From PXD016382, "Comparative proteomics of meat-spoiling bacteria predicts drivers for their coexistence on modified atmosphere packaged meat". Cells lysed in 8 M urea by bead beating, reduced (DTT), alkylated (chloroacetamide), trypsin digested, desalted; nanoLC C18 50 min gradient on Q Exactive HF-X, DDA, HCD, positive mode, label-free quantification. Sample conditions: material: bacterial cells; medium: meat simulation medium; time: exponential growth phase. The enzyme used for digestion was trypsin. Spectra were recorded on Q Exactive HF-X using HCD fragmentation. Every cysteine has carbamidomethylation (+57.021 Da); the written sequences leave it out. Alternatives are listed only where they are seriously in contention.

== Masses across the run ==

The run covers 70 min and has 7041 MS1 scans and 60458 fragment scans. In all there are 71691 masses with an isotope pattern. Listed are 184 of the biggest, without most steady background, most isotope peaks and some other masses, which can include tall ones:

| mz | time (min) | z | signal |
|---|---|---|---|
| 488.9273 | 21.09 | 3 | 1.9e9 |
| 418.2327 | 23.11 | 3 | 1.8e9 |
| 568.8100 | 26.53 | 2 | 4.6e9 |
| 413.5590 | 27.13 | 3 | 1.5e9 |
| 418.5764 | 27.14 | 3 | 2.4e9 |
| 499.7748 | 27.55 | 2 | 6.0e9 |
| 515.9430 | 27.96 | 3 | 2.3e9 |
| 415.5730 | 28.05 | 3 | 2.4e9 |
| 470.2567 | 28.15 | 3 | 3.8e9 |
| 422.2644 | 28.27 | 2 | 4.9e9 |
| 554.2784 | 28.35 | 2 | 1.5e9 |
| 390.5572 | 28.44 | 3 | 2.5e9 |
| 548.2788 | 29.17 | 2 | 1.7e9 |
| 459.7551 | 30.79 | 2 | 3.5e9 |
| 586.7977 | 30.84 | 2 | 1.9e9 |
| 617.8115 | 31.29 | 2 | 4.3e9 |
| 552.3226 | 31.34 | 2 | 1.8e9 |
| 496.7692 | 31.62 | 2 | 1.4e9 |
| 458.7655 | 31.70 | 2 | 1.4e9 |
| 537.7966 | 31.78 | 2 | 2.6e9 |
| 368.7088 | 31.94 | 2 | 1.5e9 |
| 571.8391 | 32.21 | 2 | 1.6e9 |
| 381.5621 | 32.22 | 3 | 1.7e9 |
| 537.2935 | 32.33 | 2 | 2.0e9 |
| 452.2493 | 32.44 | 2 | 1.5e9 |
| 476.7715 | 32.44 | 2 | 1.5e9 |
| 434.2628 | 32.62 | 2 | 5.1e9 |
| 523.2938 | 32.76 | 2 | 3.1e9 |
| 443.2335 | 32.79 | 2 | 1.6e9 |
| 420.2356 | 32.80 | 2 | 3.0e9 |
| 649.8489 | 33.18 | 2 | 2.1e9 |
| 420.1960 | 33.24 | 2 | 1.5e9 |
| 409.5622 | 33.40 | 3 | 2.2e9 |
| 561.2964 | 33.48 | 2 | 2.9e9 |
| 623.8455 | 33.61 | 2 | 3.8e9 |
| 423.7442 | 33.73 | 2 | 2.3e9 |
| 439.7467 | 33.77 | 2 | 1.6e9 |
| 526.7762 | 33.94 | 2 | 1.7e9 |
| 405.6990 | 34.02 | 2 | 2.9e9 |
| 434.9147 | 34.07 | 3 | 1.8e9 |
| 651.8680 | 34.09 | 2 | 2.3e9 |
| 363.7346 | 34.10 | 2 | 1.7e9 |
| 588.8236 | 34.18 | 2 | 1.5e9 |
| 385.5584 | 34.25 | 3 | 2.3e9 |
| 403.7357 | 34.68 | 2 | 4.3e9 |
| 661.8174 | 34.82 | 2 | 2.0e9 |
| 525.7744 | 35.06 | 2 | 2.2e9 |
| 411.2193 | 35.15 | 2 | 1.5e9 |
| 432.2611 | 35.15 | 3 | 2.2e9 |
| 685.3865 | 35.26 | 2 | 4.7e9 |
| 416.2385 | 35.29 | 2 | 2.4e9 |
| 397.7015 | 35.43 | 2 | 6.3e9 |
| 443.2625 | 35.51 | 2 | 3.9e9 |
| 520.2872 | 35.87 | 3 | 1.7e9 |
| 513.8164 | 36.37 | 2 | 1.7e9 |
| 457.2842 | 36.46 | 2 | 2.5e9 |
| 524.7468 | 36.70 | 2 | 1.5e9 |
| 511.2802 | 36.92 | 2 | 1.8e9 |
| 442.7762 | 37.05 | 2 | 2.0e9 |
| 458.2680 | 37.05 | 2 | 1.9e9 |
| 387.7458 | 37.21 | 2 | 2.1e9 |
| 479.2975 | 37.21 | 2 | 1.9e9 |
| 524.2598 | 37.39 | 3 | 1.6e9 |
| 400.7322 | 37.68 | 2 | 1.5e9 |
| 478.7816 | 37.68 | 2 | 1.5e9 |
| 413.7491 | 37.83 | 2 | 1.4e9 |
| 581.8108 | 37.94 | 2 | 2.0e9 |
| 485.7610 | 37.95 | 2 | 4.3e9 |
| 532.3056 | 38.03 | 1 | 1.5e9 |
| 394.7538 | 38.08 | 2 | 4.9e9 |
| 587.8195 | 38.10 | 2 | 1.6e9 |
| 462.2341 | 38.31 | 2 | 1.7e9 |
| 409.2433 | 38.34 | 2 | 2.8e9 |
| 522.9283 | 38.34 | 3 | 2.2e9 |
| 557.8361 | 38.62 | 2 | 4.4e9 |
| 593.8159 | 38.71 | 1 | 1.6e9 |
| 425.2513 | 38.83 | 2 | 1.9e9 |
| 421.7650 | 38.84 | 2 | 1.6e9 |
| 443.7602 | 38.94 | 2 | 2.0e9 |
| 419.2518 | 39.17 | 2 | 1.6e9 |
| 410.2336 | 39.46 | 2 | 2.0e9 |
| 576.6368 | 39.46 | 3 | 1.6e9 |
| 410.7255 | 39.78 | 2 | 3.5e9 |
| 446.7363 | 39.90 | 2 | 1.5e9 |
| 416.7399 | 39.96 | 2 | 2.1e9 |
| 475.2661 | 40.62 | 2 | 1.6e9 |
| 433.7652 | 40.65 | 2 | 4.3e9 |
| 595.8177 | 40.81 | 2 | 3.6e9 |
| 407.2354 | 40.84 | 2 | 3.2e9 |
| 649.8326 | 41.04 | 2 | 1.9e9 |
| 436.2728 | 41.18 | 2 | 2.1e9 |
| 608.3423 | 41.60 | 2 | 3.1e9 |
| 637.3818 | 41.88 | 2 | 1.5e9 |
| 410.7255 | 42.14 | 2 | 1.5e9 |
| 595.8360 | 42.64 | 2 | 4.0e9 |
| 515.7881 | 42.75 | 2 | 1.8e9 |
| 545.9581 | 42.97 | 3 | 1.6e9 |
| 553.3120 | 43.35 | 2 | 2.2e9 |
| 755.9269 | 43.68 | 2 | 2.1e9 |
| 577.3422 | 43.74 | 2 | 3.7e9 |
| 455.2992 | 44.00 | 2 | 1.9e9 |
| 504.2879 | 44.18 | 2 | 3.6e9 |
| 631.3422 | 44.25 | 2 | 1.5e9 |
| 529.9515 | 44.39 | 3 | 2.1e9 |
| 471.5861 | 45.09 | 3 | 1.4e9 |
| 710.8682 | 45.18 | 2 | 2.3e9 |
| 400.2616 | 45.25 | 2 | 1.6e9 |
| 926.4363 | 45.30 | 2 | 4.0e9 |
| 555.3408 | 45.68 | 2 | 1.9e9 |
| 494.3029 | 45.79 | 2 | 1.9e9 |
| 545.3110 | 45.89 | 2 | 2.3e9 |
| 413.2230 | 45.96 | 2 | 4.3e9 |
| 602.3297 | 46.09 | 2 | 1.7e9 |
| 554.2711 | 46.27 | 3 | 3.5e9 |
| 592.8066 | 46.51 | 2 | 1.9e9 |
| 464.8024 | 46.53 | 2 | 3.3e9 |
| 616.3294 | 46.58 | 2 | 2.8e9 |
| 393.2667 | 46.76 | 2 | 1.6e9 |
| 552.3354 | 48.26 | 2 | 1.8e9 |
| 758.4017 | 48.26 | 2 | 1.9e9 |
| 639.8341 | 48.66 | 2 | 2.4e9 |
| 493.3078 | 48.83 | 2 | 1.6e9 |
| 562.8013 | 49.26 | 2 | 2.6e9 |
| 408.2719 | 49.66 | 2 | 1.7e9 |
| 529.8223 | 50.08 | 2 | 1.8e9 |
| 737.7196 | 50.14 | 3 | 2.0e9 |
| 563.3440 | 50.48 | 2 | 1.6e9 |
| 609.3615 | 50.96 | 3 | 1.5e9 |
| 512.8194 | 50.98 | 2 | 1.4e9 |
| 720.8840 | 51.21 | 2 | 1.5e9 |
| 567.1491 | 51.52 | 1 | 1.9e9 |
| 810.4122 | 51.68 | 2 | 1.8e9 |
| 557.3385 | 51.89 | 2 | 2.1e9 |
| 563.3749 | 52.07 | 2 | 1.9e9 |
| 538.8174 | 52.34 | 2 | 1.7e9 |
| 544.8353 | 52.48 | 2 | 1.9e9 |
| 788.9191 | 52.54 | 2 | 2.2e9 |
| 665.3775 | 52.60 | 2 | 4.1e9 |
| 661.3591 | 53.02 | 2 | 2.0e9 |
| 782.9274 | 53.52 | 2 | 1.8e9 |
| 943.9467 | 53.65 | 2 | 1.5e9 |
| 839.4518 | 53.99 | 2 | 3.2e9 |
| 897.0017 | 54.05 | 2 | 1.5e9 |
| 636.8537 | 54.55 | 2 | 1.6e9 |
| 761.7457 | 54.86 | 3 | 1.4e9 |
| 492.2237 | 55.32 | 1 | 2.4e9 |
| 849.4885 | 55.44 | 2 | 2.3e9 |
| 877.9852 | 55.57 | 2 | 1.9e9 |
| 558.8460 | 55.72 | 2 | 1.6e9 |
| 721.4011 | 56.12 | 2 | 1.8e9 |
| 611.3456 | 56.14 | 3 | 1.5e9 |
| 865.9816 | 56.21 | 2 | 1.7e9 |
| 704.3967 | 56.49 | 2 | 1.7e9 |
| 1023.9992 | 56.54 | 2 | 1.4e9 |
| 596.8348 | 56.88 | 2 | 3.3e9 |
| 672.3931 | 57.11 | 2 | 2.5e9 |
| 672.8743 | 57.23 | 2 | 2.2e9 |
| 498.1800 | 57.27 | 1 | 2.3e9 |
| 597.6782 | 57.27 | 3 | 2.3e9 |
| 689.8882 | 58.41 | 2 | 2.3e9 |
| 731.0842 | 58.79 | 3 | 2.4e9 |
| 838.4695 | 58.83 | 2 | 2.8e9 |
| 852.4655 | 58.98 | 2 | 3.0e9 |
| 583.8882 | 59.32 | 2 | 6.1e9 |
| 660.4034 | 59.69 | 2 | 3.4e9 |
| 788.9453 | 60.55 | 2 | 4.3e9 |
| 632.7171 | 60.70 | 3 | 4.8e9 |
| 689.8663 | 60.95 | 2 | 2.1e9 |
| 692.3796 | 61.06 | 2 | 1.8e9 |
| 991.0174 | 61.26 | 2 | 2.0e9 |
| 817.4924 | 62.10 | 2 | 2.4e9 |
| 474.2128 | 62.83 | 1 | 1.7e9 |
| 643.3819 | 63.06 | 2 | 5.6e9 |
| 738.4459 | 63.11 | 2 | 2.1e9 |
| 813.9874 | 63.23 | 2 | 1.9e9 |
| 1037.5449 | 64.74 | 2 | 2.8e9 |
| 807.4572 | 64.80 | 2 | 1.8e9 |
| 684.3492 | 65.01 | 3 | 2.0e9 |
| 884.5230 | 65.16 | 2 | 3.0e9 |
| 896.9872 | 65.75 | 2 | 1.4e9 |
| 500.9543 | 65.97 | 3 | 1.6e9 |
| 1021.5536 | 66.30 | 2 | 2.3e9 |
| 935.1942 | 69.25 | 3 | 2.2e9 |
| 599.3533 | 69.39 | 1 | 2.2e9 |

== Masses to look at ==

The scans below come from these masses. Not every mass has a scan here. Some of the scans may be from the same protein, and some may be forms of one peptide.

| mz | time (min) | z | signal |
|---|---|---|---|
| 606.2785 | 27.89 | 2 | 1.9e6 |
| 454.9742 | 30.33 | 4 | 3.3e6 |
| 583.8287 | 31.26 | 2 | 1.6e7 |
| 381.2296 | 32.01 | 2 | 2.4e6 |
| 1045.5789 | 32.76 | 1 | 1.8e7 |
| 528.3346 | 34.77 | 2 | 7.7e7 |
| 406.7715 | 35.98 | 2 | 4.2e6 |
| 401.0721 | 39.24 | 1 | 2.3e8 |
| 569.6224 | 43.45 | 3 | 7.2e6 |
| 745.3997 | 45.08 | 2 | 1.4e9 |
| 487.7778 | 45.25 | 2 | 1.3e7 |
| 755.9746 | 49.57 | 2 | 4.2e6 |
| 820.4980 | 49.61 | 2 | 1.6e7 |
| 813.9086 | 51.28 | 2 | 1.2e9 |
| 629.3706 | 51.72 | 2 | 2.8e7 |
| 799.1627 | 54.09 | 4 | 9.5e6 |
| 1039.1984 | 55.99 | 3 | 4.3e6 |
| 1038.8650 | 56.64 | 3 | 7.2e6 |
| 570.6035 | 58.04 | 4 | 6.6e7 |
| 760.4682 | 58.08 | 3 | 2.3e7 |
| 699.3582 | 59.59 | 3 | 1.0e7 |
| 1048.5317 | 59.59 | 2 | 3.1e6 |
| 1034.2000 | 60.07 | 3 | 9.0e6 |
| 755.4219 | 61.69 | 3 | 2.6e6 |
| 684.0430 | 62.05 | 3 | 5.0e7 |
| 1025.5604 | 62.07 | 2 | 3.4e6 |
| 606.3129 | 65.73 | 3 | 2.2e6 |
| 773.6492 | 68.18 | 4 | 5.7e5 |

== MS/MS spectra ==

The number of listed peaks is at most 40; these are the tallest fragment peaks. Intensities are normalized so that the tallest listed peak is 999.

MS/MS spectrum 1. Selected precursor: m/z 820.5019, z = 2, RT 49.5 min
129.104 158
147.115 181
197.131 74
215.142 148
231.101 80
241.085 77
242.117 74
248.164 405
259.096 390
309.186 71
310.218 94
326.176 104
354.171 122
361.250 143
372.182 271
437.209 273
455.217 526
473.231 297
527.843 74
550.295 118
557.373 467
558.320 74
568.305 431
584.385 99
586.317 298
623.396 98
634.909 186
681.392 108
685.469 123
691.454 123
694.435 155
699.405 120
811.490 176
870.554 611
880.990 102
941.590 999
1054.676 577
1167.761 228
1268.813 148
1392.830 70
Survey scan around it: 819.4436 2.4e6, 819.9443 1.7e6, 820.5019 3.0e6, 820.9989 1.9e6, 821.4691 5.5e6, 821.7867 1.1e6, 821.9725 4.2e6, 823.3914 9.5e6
Suggested sequence: EELTLIAGQKPVITK (high)
From: Large ribosomal subunit protein uL5 (rplE, A0A1D2KUG4)
Annotation: y9 = 941.590; y8 = 870.554; y10 = 1054.676; b4-H2O = 455.217; y5 = 557.373; b5-H2O = 568.305; y2 = 248.164; b2 = 259.096; b5 = 586.317; b4 = 473.231; b3 = 372.182; y11 = 1167.761; y12²⁺ = 634.909; y1 = 147.115; p-H2O²⁺ = 811.490; y1-H2O = 129.104; y12 = 1268.813; int. LT = 215.142; y3 = 361.250; y6 = 685.469; y13²⁺ = 691.454; b3-H2O = 354.171; b6 = 699.405; b6-H2O = 681.392; y11²⁺ = 584.385; int. PVI = 310.218; a2 = 231.101; b2-H2O = 241.085; y10²⁺ = 527.843; a5 = 558.320; int. PV = 197.131; b13 = 1392.830

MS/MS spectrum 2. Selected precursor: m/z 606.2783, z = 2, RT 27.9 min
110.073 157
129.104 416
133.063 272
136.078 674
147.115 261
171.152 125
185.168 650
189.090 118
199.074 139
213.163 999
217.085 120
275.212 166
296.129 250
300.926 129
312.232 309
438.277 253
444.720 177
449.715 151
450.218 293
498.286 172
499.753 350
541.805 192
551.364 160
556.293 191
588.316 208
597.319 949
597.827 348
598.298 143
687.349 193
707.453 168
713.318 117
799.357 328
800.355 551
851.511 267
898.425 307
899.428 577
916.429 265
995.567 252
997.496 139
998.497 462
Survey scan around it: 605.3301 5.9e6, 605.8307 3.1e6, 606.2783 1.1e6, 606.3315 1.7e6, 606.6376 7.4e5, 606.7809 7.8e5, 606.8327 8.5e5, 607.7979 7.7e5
Suggested sequence: no confident match

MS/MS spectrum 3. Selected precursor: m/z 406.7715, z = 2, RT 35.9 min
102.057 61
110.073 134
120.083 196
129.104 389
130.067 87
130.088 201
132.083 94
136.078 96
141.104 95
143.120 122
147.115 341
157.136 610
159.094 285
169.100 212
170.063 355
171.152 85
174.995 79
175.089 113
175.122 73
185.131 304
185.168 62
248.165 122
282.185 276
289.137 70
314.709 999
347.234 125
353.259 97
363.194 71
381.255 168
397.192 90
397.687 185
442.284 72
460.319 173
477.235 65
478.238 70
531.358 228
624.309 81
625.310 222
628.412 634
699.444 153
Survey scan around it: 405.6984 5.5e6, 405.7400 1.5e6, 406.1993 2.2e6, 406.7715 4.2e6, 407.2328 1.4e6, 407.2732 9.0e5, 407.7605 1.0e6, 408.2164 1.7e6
Suggested sequence: IAPALVTK (high)
From: Large ribosomal subunit protein uL5 (rplE, A0A1D2KUG4)
Annotation: y6²⁺ = 314.709; y6 = 628.412; a2 = 157.136; y1-H2O = 129.104; y1 = 147.115; b2 = 185.131; b3 = 282.185; y5 = 531.358; int. AP = 169.100; y1-NH3 = 130.088; y4 = 460.319; int. PALV = 381.255; y7 = 699.444; y3 = 347.234; y2 = 248.165; int. AP-CO = 141.104

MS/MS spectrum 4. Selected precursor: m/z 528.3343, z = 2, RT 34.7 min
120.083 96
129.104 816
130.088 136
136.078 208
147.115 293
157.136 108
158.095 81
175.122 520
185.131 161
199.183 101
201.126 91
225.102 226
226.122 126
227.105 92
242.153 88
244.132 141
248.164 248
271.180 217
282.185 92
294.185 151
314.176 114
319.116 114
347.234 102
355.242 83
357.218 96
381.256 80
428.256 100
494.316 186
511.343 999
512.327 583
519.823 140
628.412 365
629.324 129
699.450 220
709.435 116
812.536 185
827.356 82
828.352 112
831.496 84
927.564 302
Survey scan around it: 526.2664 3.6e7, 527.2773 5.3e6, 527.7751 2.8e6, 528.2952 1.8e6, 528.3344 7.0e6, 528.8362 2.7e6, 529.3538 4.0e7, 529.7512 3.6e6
Against scan 3, this peptide measures about 243.13 Da heavier. Recurring here: scan 3's y1, y2, y3, y6 and y7. Shifted by that mass: scan 3's b2 to 428.256 (b4 here).
Suggested sequence: KDIAPALVTK (high)
From: Large ribosomal subunit protein uL5 (rplE, A0A1D2KUG4)
Annotation: y1-H2O = 129.104; y6 = 628.412; y9 = 927.564; y1 = 147.115; y2 = 248.164; y7 = 699.450; y8 = 812.536; b2 = 244.132; p-NH3²⁺ = 519.823; y1-NH3 = 130.088; b2-H2O = 226.122; b7 = 709.435; y3 = 347.234; b4 = 428.256; b3 = 357.218; b2-NH3 = 227.105; int. IAP = 282.185; int. PALV = 381.256

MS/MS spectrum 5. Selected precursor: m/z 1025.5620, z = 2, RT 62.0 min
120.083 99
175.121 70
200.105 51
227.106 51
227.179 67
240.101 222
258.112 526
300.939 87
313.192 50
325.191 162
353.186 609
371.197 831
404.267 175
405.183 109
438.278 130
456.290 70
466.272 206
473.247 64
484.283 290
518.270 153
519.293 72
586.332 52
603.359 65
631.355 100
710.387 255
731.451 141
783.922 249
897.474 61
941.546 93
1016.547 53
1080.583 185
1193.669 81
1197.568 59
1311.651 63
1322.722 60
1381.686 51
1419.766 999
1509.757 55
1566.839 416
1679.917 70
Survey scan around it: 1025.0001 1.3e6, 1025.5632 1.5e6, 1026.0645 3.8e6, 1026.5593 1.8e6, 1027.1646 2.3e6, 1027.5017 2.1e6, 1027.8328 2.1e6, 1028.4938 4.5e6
Suggested sequence: EQLIFPEISFDLVDKTR (high)
From: Large ribosomal subunit protein uL5 (rplE, A0A1D2KUG4)
Annotation: y12 = 1419.766; b3 = 371.197; b3-H2O = 353.186; b2 = 258.112; y13 = 1566.839; b4 = 484.283; y12²⁺ = 710.387; y13²⁺ = 783.922; b2-H2O = 240.101; b4-H2O = 466.272; y9 = 1080.583; y3 = 404.267; y6 = 731.451; b5 = 631.355; imm(F) = 120.083; y10 = 1193.669; y4 = 519.293; a4 = 456.290; y14 = 1679.917; y1 = 175.121; int. LI = 227.179; a5 = 603.359; y11 = 1322.722; p-H2O²⁺ = 1016.547; int. PE = 227.106

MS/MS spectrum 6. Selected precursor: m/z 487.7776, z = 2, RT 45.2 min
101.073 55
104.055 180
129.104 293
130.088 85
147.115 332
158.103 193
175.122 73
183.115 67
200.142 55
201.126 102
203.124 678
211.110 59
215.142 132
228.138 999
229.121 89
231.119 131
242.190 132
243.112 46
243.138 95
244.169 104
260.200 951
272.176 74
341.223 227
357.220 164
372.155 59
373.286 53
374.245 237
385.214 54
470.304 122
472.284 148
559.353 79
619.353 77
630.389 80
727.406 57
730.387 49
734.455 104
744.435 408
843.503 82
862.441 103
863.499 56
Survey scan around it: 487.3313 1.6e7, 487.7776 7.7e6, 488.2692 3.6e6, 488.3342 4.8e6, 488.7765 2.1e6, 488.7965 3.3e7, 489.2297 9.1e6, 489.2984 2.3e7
Suggested sequence: MVNAGELLK (high)
From: MmcQ/YjbR family DNA-binding protein (CNY62_05000, A0A1D2K3R9)
Annotation: y2 = 260.200; a2 = 203.124; y7 = 744.435; y1 = 147.115; y1-H2O = 129.104; imm(M) = 104.055; y2-H2O = 242.190; int. EL-CO = 215.142; b2 = 231.119; int. EL = 243.138; y1-NH3 = 130.088; y8 = 843.503; y6 = 630.389; y5 = 559.353; int. NAGE = 372.155; y7-NH3 = 727.406; y3 = 373.286; int. NAG = 243.112

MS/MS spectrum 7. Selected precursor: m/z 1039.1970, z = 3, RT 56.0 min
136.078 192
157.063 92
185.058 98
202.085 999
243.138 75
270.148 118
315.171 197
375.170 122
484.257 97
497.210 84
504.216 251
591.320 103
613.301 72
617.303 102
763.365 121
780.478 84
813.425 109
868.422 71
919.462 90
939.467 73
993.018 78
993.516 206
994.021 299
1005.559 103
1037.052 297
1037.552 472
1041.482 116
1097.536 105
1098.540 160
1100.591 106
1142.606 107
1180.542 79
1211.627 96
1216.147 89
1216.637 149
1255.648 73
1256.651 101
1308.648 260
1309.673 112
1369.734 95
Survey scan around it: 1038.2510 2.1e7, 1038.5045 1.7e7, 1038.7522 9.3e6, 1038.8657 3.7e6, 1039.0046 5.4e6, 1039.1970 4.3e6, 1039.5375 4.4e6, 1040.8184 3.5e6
Suggested sequence: FGYESVMQVPQVDKIVINM[Oxidation]GVGDATSNAK as its M+2 isotope (low); alternatively FGYESVMQVPQ[Deamidated]VDKIVINM[Oxidation]GVGDATSNAK as its M+1 isotope (very low)
Deamidation and a 13C precursor both add about 1 Da.
From: Large ribosomal subunit protein uL5 (rplE, A0A1D2KUG4), if the peptide is right
Annotation (first sequence): y20²⁺ iso1 = 1037.552; y20²⁺ = 1037.052; y3-NH3 = 315.171; imm(Y) = 136.078; y8 = 763.365; b9 = 1041.482; y6 = 591.320; y24-H2O²⁺ = 1256.651; y10 = 919.462; y23²⁺ = 1216.147; b4 = 497.210; y12 = 1180.542

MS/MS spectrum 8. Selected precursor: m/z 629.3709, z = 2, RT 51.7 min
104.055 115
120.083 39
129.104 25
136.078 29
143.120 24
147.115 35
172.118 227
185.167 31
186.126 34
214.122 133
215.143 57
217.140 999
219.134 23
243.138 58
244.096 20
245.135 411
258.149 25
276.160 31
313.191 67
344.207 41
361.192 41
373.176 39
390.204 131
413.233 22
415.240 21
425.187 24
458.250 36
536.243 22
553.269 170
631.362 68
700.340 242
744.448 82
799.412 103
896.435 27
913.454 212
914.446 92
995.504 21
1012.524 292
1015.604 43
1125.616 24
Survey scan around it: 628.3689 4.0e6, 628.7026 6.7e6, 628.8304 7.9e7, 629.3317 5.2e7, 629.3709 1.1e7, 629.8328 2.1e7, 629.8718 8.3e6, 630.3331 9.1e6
Suggested sequence: LETGIISAALNR (fairly high)
From: Small ribosomal subunit biogenesis GTPase RsgA (rsgA, A0A1D2LHF2)
Annotation: y7 = 744.448; y6 = 631.362; b2 = 243.138; a2 = 215.143; y10 = 1015.604

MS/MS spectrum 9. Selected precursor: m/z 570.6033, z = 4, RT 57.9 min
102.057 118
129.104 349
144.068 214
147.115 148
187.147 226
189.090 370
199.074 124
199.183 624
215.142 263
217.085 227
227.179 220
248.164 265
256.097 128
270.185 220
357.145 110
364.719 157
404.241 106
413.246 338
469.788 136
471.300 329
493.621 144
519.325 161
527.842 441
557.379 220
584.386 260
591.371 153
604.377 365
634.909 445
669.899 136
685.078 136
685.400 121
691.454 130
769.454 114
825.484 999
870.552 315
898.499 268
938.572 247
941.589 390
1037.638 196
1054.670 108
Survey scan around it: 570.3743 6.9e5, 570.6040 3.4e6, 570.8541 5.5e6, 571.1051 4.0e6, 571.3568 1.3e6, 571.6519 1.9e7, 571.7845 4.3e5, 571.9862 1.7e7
Compared with scan 1, this peptide measures about 639.39 Da heavier. Shared peaks include scan 1's y5, y8, y9, y10, y10²⁺, y11²⁺, y12²⁺ and y13²⁺. Shifted by that mass: that scan's b2 to 898.499 (b8 here).
Suggested sequence: LLDKAVEELTLIAGQKPVITK (high)
From: Large ribosomal subunit protein uL5 (rplE, A0A1D2KUG4)
Annotation: a2 = 199.183; y12²⁺ = 634.909; y10²⁺ = 527.842; y9 = 941.589; y1-H2O = 129.104; y9²⁺ = 471.300; y8 = 870.552; b8 = 898.499; y2 = 248.164; int. LT = 215.142; y11²⁺ = 584.386; int. LT-CO = 187.147; y5 = 557.379; b2 = 227.179; y5-H2O²⁺ = 270.185; y10-NH3²⁺ = 519.325; y1 = 147.115; y19³⁺ = 685.078; b12²⁺ = 669.899; y13²⁺ = 691.454; imm(E) = 102.057; b7 = 769.454; y10 = 1054.670

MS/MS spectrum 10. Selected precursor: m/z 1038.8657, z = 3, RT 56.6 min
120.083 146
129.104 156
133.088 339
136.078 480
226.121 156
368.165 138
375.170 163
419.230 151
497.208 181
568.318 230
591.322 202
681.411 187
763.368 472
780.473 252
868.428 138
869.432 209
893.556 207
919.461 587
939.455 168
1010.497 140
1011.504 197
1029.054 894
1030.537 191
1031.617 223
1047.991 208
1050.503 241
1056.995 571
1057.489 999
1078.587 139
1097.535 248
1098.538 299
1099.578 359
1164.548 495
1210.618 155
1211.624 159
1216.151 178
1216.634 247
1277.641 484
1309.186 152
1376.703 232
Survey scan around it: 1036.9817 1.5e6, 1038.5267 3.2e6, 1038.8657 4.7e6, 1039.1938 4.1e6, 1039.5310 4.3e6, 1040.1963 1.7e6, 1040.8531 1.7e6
Suggested sequence: FGYESVM[Oxidation]QVPQVDKIVINMGVGDATSNAK as its M+1 isotope (fairly high)
From: Large ribosomal subunit protein uL5 (rplE, A0A1D2KUG4)
Annotation: b9 = 1057.489; y20²⁺ = 1029.054; y10 = 919.461; y12 = 1164.548; y13 = 1277.641; imm(Y) = 136.078; y8 = 763.368; y11 = 1050.503; y14 = 1376.703; int. PQVDK = 568.318; y6 = 591.322; b4 = 497.208; y1-H2O = 129.104; int. PQ = 226.121; y25²⁺ = 1309.186; y4 = 419.230; imm(F) = 120.083; y21²⁺ = 1078.587; b3 = 368.165

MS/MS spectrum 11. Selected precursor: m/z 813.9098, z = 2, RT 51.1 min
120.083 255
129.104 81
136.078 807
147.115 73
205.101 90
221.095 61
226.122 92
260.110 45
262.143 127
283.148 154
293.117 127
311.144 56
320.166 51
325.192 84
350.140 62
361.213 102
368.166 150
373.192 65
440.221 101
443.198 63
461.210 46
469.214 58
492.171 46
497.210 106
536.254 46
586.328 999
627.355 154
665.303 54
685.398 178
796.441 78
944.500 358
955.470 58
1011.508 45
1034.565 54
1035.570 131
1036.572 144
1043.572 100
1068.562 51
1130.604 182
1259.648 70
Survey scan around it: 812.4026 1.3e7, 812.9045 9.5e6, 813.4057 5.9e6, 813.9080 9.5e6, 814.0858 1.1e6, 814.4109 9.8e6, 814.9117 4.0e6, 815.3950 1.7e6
Suggested sequence: FGYESVMQVPQVDK (high)
From: Large ribosomal subunit protein uL5 (rplE, A0A1D2KUG4)
Annotation: y5 = 586.328; imm(Y) = 136.078; y8 = 944.500; imm(F) = 120.083; y10 = 1130.604; y6 = 685.398; b3 = 368.166; y2 = 262.143; int. YE = 293.117; b4 = 497.210; y3 = 361.213; int. PQVD = 440.221; y9 = 1043.572; int. PQ = 226.122; b2 = 205.101; int. QVP = 325.192; y1-H2O = 129.104; y1 = 147.115; y11 = 1259.648; int. GYE = 350.140; int. GY = 221.095; a4 = 469.214; b6-H2O = 665.303; int. MQ = 260.110

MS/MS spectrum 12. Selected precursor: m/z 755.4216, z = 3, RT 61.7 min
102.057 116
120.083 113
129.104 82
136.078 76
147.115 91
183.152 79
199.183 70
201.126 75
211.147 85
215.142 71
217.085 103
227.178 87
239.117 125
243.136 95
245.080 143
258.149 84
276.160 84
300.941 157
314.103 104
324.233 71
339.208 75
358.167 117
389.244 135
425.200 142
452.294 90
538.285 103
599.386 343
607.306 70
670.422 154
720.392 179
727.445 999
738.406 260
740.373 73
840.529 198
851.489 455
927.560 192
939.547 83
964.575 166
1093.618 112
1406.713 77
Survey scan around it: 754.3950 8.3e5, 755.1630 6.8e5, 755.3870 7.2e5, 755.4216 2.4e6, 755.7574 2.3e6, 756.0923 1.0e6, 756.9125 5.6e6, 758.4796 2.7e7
Suggested sequence: THWISILLEDESIGAPIIEK (high)
From: MmcQ/YjbR family DNA-binding protein (CNY62_05000, A0A1D2K3R9)
Annotation: y7 = 727.445; b7 = 851.489; y5 = 599.386; b6 = 738.406; y8 = 840.529; y9 = 927.560; b6-H2O = 720.392; b8 = 964.575; y6 = 670.422; int. ED = 245.080; b3 = 425.200; y3 = 389.244; b2 = 239.117; int. LED = 358.167; imm(E) = 102.057; b9 = 1093.618; b4 = 538.285; int. ES = 217.085; int. LE = 243.136; y1 = 147.115; int. IL = 227.178; int. PI = 211.147; y2 = 276.160; y2-H2O = 258.149; y1-H2O = 129.104; int. PI-CO = 183.152; b12-H2O = 1406.713; int. IS = 201.126; int. IGAP = 339.208; int. PII = 324.233; int. LE-CO = 215.142; int. IL-CO = 199.183; b5-H2O = 607.306

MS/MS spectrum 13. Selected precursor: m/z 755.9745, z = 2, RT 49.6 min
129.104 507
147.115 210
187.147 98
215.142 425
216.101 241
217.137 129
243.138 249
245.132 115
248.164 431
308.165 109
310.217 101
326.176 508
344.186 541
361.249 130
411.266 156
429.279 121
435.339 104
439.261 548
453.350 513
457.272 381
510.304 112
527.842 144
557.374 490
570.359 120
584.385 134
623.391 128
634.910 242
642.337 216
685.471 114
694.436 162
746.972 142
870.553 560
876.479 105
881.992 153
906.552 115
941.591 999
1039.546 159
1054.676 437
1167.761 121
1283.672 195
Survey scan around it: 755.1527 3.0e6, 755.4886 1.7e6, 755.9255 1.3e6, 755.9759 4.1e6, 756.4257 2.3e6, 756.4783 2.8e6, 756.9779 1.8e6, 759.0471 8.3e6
Relative to scan 1, the neutral mass is about 129.05 Da lighter. The peaks in common include scan 1's y6, y8, y9, y10, y10²⁺, y11, y11²⁺ and y12²⁺. Moved by the same mass: that scan's b5 to 457.272 (b4 here), b6 to 570.359 (b5 here).
Suggested sequence: ELTLIAGQKPVITK (high)
From: Large ribosomal subunit protein uL5 (rplE, A0A1D2KUG4)
Annotation: y9 = 941.591; y8 = 870.553; b4-H2O = 439.261; b3 = 344.186; b3-H2O = 326.176; y1-H2O = 129.104; y5 = 557.374; y10 = 1054.676; y2 = 248.164; a2 = 215.142; b4 = 457.272; b2 = 243.138; y12²⁺ = 634.910; y1 = 147.115; int. PVIT = 411.266; y10²⁺ = 527.842; p-H2O²⁺ = 746.972; y11²⁺ = 584.385; y3 = 361.249; b12-H2O²⁺ = 623.391; a4 = 429.279; y11 = 1167.761; b5 = 570.359; y6 = 685.471; int. PVI = 310.217

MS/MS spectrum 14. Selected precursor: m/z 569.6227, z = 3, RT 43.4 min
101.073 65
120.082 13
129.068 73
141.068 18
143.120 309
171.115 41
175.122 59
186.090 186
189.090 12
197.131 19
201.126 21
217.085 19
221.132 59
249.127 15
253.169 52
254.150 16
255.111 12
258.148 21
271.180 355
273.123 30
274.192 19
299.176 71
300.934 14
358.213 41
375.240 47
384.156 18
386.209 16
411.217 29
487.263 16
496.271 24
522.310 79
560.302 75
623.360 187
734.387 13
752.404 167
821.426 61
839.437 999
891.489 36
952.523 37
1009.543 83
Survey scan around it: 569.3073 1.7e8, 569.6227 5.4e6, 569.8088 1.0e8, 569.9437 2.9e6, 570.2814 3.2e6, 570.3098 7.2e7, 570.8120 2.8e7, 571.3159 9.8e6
Suggested sequence: MDLLSDEEQTEIRK (low)
From: Small ribosomal subunit biogenesis GTPase RsgA (rsgA, A0A1D2LHF2), if the peptide is right
Annotation: -

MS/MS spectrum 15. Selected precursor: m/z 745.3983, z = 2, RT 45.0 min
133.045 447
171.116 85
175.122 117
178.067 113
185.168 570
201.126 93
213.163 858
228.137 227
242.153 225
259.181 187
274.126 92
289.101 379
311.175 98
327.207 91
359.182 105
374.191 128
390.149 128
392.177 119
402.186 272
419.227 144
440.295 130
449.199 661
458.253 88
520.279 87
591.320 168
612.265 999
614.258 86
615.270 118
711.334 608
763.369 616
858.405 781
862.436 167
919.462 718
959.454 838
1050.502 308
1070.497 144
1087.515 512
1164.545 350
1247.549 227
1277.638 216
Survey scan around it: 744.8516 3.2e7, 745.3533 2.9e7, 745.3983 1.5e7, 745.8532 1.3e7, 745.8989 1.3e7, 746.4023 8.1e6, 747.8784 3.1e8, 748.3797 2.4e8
Suggested sequence: IVINMGVGDATSNAK (high)
From: Large ribosomal subunit protein uL5 (rplE, A0A1D2KUG4)
Annotation: b2 = 213.163; y10 = 919.462; y8 = 763.369; a2 = 185.168; y12 = 1164.545; y11 = 1050.502; int. NMGV = 402.186; y13 = 1277.638; y6 = 591.320; y9 = 862.436; y4 = 419.227; b4 = 440.295; int. INM = 359.182; y2-NH3 = 201.126; int. VIN = 327.207; int. VINM = 458.253; y5 = 520.279

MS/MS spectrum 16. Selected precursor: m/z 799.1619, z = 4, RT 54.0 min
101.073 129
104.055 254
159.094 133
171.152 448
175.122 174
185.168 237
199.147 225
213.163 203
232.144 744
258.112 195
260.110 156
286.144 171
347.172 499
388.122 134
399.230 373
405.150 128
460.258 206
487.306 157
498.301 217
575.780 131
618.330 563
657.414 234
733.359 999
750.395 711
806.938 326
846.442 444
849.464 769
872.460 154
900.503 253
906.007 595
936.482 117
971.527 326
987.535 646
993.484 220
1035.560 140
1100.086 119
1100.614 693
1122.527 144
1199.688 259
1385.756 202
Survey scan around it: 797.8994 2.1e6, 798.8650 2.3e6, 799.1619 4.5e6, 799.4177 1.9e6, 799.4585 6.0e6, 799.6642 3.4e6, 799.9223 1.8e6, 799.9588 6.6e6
Suggested sequence: no peptide assigned

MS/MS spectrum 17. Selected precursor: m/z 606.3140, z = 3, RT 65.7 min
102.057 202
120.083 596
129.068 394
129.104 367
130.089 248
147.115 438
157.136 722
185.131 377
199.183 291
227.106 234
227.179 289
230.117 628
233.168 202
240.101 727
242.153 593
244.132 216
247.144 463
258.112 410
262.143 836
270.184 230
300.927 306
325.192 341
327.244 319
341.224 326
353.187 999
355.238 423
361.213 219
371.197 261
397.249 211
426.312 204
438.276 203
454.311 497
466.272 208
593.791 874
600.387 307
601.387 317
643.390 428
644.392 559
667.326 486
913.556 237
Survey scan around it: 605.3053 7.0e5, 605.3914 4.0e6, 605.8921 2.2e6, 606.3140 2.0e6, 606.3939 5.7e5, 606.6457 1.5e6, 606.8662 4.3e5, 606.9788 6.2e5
Against scan 5, the neutral mass is about 233.19 Da lighter. Recurring here: scan 5's b2 and b3. Moved by the same mass, divided by the ion's charge: that scan's y12²⁺ to 593.791 (y10²⁺ here), y13²⁺ to 667.326 (y11²⁺ here).
Suggested sequence: EQLIFPEISFDLVDK plus an aluminium ion in place of three protons (+23.958 Da), site not determined (fairly high)
From: Large ribosomal subunit protein uL5 (rplE, A0A1D2KUG4)
Annotation: b3-H2O = 353.187; y10²⁺ = 593.791; y2 = 262.143; b2-H2O = 240.101; a2 = 230.117; imm(F) = 120.083; int. QL = 242.153; y11²⁺ = 667.326; y1 = 147.115; int. QLI = 355.238; b2 = 258.112; y1-H2O = 129.104; int. LI-CO = 199.183; int. LI = 227.179; b3 = 371.197; y1-NH3 = 130.089; int. PE = 227.106; y3 = 361.213; y2-H2O = 244.132; b4-H2O = 466.272; a1 = 102.057

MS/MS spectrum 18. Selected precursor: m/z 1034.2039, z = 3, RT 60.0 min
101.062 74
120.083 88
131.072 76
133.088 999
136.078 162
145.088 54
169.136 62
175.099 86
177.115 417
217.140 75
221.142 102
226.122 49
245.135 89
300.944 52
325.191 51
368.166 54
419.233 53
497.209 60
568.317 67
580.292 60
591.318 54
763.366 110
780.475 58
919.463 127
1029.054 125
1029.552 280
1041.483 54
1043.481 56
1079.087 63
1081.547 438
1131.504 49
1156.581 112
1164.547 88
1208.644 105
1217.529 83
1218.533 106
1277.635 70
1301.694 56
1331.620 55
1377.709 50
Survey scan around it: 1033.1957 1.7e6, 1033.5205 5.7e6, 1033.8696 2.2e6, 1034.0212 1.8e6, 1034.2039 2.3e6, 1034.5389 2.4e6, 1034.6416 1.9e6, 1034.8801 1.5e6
Suggested sequence: FGYESVMQVPQVDKIVINMGVGDATSNAK as its M+3 isotope (fairly high)
From: Large ribosomal subunit protein uL5 (rplE, A0A1D2KUG4)
Annotation: b19-NH3²⁺ = 1081.547; y20²⁺ iso1 = 1029.552; imm(Y) = 136.078; y10 = 919.463; y20²⁺ = 1029.054; y8 = 763.366; y12 = 1164.547; imm(F) = 120.083; y13 = 1277.635; int. PQVDK = 568.317; b4 = 497.209; y6 = 591.318; b3 = 368.166; b9 = 1041.483; y4 = 419.233; int. QVP = 325.191

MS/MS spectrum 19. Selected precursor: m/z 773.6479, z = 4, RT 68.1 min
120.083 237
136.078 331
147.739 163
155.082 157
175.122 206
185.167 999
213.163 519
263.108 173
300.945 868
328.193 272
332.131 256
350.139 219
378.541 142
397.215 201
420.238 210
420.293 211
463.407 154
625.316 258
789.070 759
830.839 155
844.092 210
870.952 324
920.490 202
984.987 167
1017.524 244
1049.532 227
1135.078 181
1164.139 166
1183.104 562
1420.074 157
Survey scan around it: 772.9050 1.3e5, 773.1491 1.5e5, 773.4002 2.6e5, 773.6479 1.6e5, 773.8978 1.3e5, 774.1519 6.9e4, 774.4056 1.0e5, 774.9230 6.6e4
Suggested sequence: IVDFSYPGLEEVESLASHVTGFEIASHR as its M+2 isotope (fairly high)
From: Transcriptional regulator (Fur family) Peroxide operon regulator PerR (perR, A0A1D2LFS7)
Annotation: a2 = 185.167; y22³⁺ = 789.070; y22²⁺ = 1183.104; b2 = 213.163; imm(Y) = 136.078; y16²⁺ = 870.952; b3 = 328.193; int. DFS-H2O = 332.131; y9 = 1017.524; imm(F) = 120.083; y19²⁺ = 1049.532; int. DFS = 350.139; y1 = 175.122; y17²⁺ = 920.490; int. PGLE = 397.215; int. DF = 263.108; int. PG = 155.082

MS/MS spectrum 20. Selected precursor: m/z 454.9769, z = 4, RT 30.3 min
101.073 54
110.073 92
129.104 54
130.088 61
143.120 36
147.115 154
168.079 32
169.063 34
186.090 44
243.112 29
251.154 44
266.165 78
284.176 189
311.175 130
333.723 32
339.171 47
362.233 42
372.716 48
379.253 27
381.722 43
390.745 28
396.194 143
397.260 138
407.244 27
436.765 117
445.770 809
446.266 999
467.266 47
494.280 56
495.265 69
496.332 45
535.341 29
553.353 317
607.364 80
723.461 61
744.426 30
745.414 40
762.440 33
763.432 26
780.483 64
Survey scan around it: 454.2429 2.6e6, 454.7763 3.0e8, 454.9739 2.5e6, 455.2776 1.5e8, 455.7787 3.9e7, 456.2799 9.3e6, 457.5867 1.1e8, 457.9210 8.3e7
Suggested sequence: no peptide assigned

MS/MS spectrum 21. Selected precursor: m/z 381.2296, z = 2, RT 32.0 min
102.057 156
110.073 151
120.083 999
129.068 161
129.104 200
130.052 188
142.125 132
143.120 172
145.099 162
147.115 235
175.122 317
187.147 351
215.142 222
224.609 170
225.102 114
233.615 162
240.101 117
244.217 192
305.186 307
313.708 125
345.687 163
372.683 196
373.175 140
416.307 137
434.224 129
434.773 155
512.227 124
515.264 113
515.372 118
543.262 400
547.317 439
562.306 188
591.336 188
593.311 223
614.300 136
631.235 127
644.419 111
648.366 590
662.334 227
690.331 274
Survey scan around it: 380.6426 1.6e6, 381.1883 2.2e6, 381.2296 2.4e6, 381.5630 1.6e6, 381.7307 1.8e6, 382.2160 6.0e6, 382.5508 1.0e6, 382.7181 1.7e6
Suggested sequence: ITLETGK (medium)
From: DUF2089 domain-containing protein (CNY62_01400, A0A1D2KSX0), if the peptide is right
Annotation: y6 = 648.366; y5 = 547.317; a2 = 187.147; y3 = 305.186; y1 = 147.115; b2 = 215.142; y1-H2O = 129.104; imm(E) = 102.057

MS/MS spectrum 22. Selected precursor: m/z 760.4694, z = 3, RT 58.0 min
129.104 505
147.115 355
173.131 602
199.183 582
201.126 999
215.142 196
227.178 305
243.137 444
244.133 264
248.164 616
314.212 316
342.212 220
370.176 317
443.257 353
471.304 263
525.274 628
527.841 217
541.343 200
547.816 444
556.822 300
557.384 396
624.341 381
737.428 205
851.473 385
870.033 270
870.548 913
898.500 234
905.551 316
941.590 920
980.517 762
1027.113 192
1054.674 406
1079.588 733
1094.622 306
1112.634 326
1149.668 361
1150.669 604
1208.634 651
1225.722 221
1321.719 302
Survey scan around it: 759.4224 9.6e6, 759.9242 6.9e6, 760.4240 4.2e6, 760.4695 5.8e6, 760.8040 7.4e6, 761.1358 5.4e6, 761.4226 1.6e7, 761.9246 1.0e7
The same neutral mass as scan 9, in a different charge state and at about the same time. Recurring here: scan 9's b2, b8, y1, y2, y8, y9, y10 and y10²⁺.
Suggested sequence: LLDKAVEELTLIAGQKPVITK (high)
From: Large ribosomal subunit protein uL5 (rplE, A0A1D2KUG4)
Annotation: y9 = 941.590; y8 = 870.548; y2 = 248.164; a2 = 199.183; y1-H2O = 129.104; b10-H2O²⁺ = 547.816; int. EL = 243.137; y10 = 1054.674; y1 = 147.115; b10 = 1112.634; a3 = 314.212; y17²⁺ = 905.551; b10-H2O = 1094.622; b2 = 227.178; b10²⁺ = 556.822; y16²⁺ = 870.033; int. DK = 244.133; b8 = 898.500; b11 = 1225.722; y10²⁺ = 527.841; b5 = 541.343; int. LT = 215.142; y19²⁺ = 1027.113
Probable second peptide in the scan: SLLEVENLVGGYTK (2+), giving b2 = 201.126; b4 = 443.257; y5 = 525.274; y6 = 624.341; y7 = 737.428; y8 = 851.473; y9 = 980.517; y10 = 1079.588; y11 = 1208.634; y12 = 1321.719

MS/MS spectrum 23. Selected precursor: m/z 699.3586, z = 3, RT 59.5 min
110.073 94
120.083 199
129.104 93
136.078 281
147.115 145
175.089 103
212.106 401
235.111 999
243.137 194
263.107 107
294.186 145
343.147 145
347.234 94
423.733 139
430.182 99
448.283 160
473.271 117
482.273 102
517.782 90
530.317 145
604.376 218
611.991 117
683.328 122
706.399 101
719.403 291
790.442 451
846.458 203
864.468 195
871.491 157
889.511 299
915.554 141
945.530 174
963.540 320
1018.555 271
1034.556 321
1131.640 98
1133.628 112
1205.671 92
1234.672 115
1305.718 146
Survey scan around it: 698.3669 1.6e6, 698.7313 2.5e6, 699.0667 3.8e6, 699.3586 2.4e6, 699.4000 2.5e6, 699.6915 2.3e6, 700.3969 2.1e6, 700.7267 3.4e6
Suggested sequence: DFPNMSVATVYNNLHVFK (high)
From: Transcriptional regulator (Fur family) Peroxide operon regulator PerR (perR, A0A1D2LFS7)
Annotation: a2 = 235.111; y8 = 1034.556; imm(Y) = 136.078; imm(F) = 120.083; y7 = 871.491; y11 = 1305.718; y1 = 147.115; y4 = 530.317; y2 = 294.186; int. PNM = 343.147; y16³⁺ = 611.991; y10 = 1234.672; y9 = 1133.628; b2 = 263.107; int. PNMS = 430.182; imm(H) = 110.073; y1-H2O = 129.104; y8²⁺ = 517.782
Probable second peptide in the scan: VLGHEGIGTVIEVADGVTSLK (3+), giving y3 = 347.234; y4 = 448.283; y6 = 604.376; b7 = 706.399; y7 = 719.403; y8 = 790.442; b9 = 864.468; y9 = 889.511; b10 = 963.540; y10 = 1018.555; y11 = 1131.640; b12 = 1205.671

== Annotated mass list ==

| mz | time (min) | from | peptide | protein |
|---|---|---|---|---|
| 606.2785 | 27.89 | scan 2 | unknown | - |
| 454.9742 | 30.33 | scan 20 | unknown | - |
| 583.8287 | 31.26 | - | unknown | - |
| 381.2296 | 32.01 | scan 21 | ITLETGK (uncertain) | DUF2089 domain-containing protein (A0A1D2KSX0), if the peptide is right |
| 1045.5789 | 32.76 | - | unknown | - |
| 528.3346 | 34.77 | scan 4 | KDIAPALVTK | rplE |
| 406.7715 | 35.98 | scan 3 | IAPALVTK | rplE |
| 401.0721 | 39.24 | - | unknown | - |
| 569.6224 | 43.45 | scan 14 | MDLLSDEEQTEIRK (only a guess) | rsgA, if the peptide is right |
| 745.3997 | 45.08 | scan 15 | IVINMGVGDATSNAK | rplE |
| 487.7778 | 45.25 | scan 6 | MVNAGELLK | MmcQ/YjbR family DNA-binding protein (A0A1D2K3R9) |
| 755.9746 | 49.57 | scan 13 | ELTLIAGQKPVITK | rplE |
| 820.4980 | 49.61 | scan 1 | EELTLIAGQKPVITK | rplE |
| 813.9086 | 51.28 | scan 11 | FGYESVMQVPQVDK | rplE |
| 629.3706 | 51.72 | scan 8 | LETGIISAALNR | rsgA |
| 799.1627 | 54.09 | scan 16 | unknown | - |
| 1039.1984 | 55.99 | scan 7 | FGYESVMQVPQVDKIVINM[Oxidation]GVGDATSNAK as its M+2 isotope (only a guess) | rplE, if the peptide is right |
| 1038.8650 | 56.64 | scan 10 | FGYESVM[Oxidation]QVPQVDKIVINMGVGDATSNAK as its M+1 isotope | rplE |
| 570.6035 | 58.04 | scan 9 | LLDKAVEELTLIAGQKPVITK | rplE |
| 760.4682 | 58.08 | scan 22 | LLDKAVEELTLIAGQKPVITK | rplE |
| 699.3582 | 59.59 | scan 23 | DFPNMSVATVYNNLHVFK | perR |
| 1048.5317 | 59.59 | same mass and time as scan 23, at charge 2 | DFPNMSVATVYNNLHVFK | perR |
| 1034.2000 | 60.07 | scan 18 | FGYESVMQVPQVDKIVINMGVGDATSNAK as its M+3 isotope | rplE |
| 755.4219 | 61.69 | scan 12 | THWISILLEDESIGAPIIEK | MmcQ/YjbR family DNA-binding protein (A0A1D2K3R9) |
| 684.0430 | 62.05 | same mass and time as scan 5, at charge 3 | EQLIFPEISFDLVDKTR | rplE |
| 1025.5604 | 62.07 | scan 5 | EQLIFPEISFDLVDKTR | rplE |
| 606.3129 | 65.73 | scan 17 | EQLIFPEISFDLVDK plus an aluminium ion in place of three protons (+23.958 Da), site not determined | rplE |
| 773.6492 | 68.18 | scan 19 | IVDFSYPGLEEVESLASHVTGFEIASHR as its M+2 isotope | perR |

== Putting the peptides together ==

- Scans 1, 3, 4, 5, 9, 10, 11, 13, 15, 17, 18 and 22: 10 peptides of Large ribosomal subunit protein uL5 (rplE, A0A1D2KUG4). These scans cover residues 10-69 and 134-150 of its 179 residues. Scan 7 may belong here too.
- Scans 6 and 12: 2 peptides of MmcQ/YjbR family DNA-binding protein (CNY62_05000, A0A1D2K3R9). These scans cover residues 1-9 and 79-98 of its 122 residues.
- Scans 19 and 23: 2 peptides of Transcriptional regulator (Fur family) Peroxide operon regulator PerR (perR, A0A1D2LFS7). These scans cover residues 56-73 and 108-135 of its 149 residues.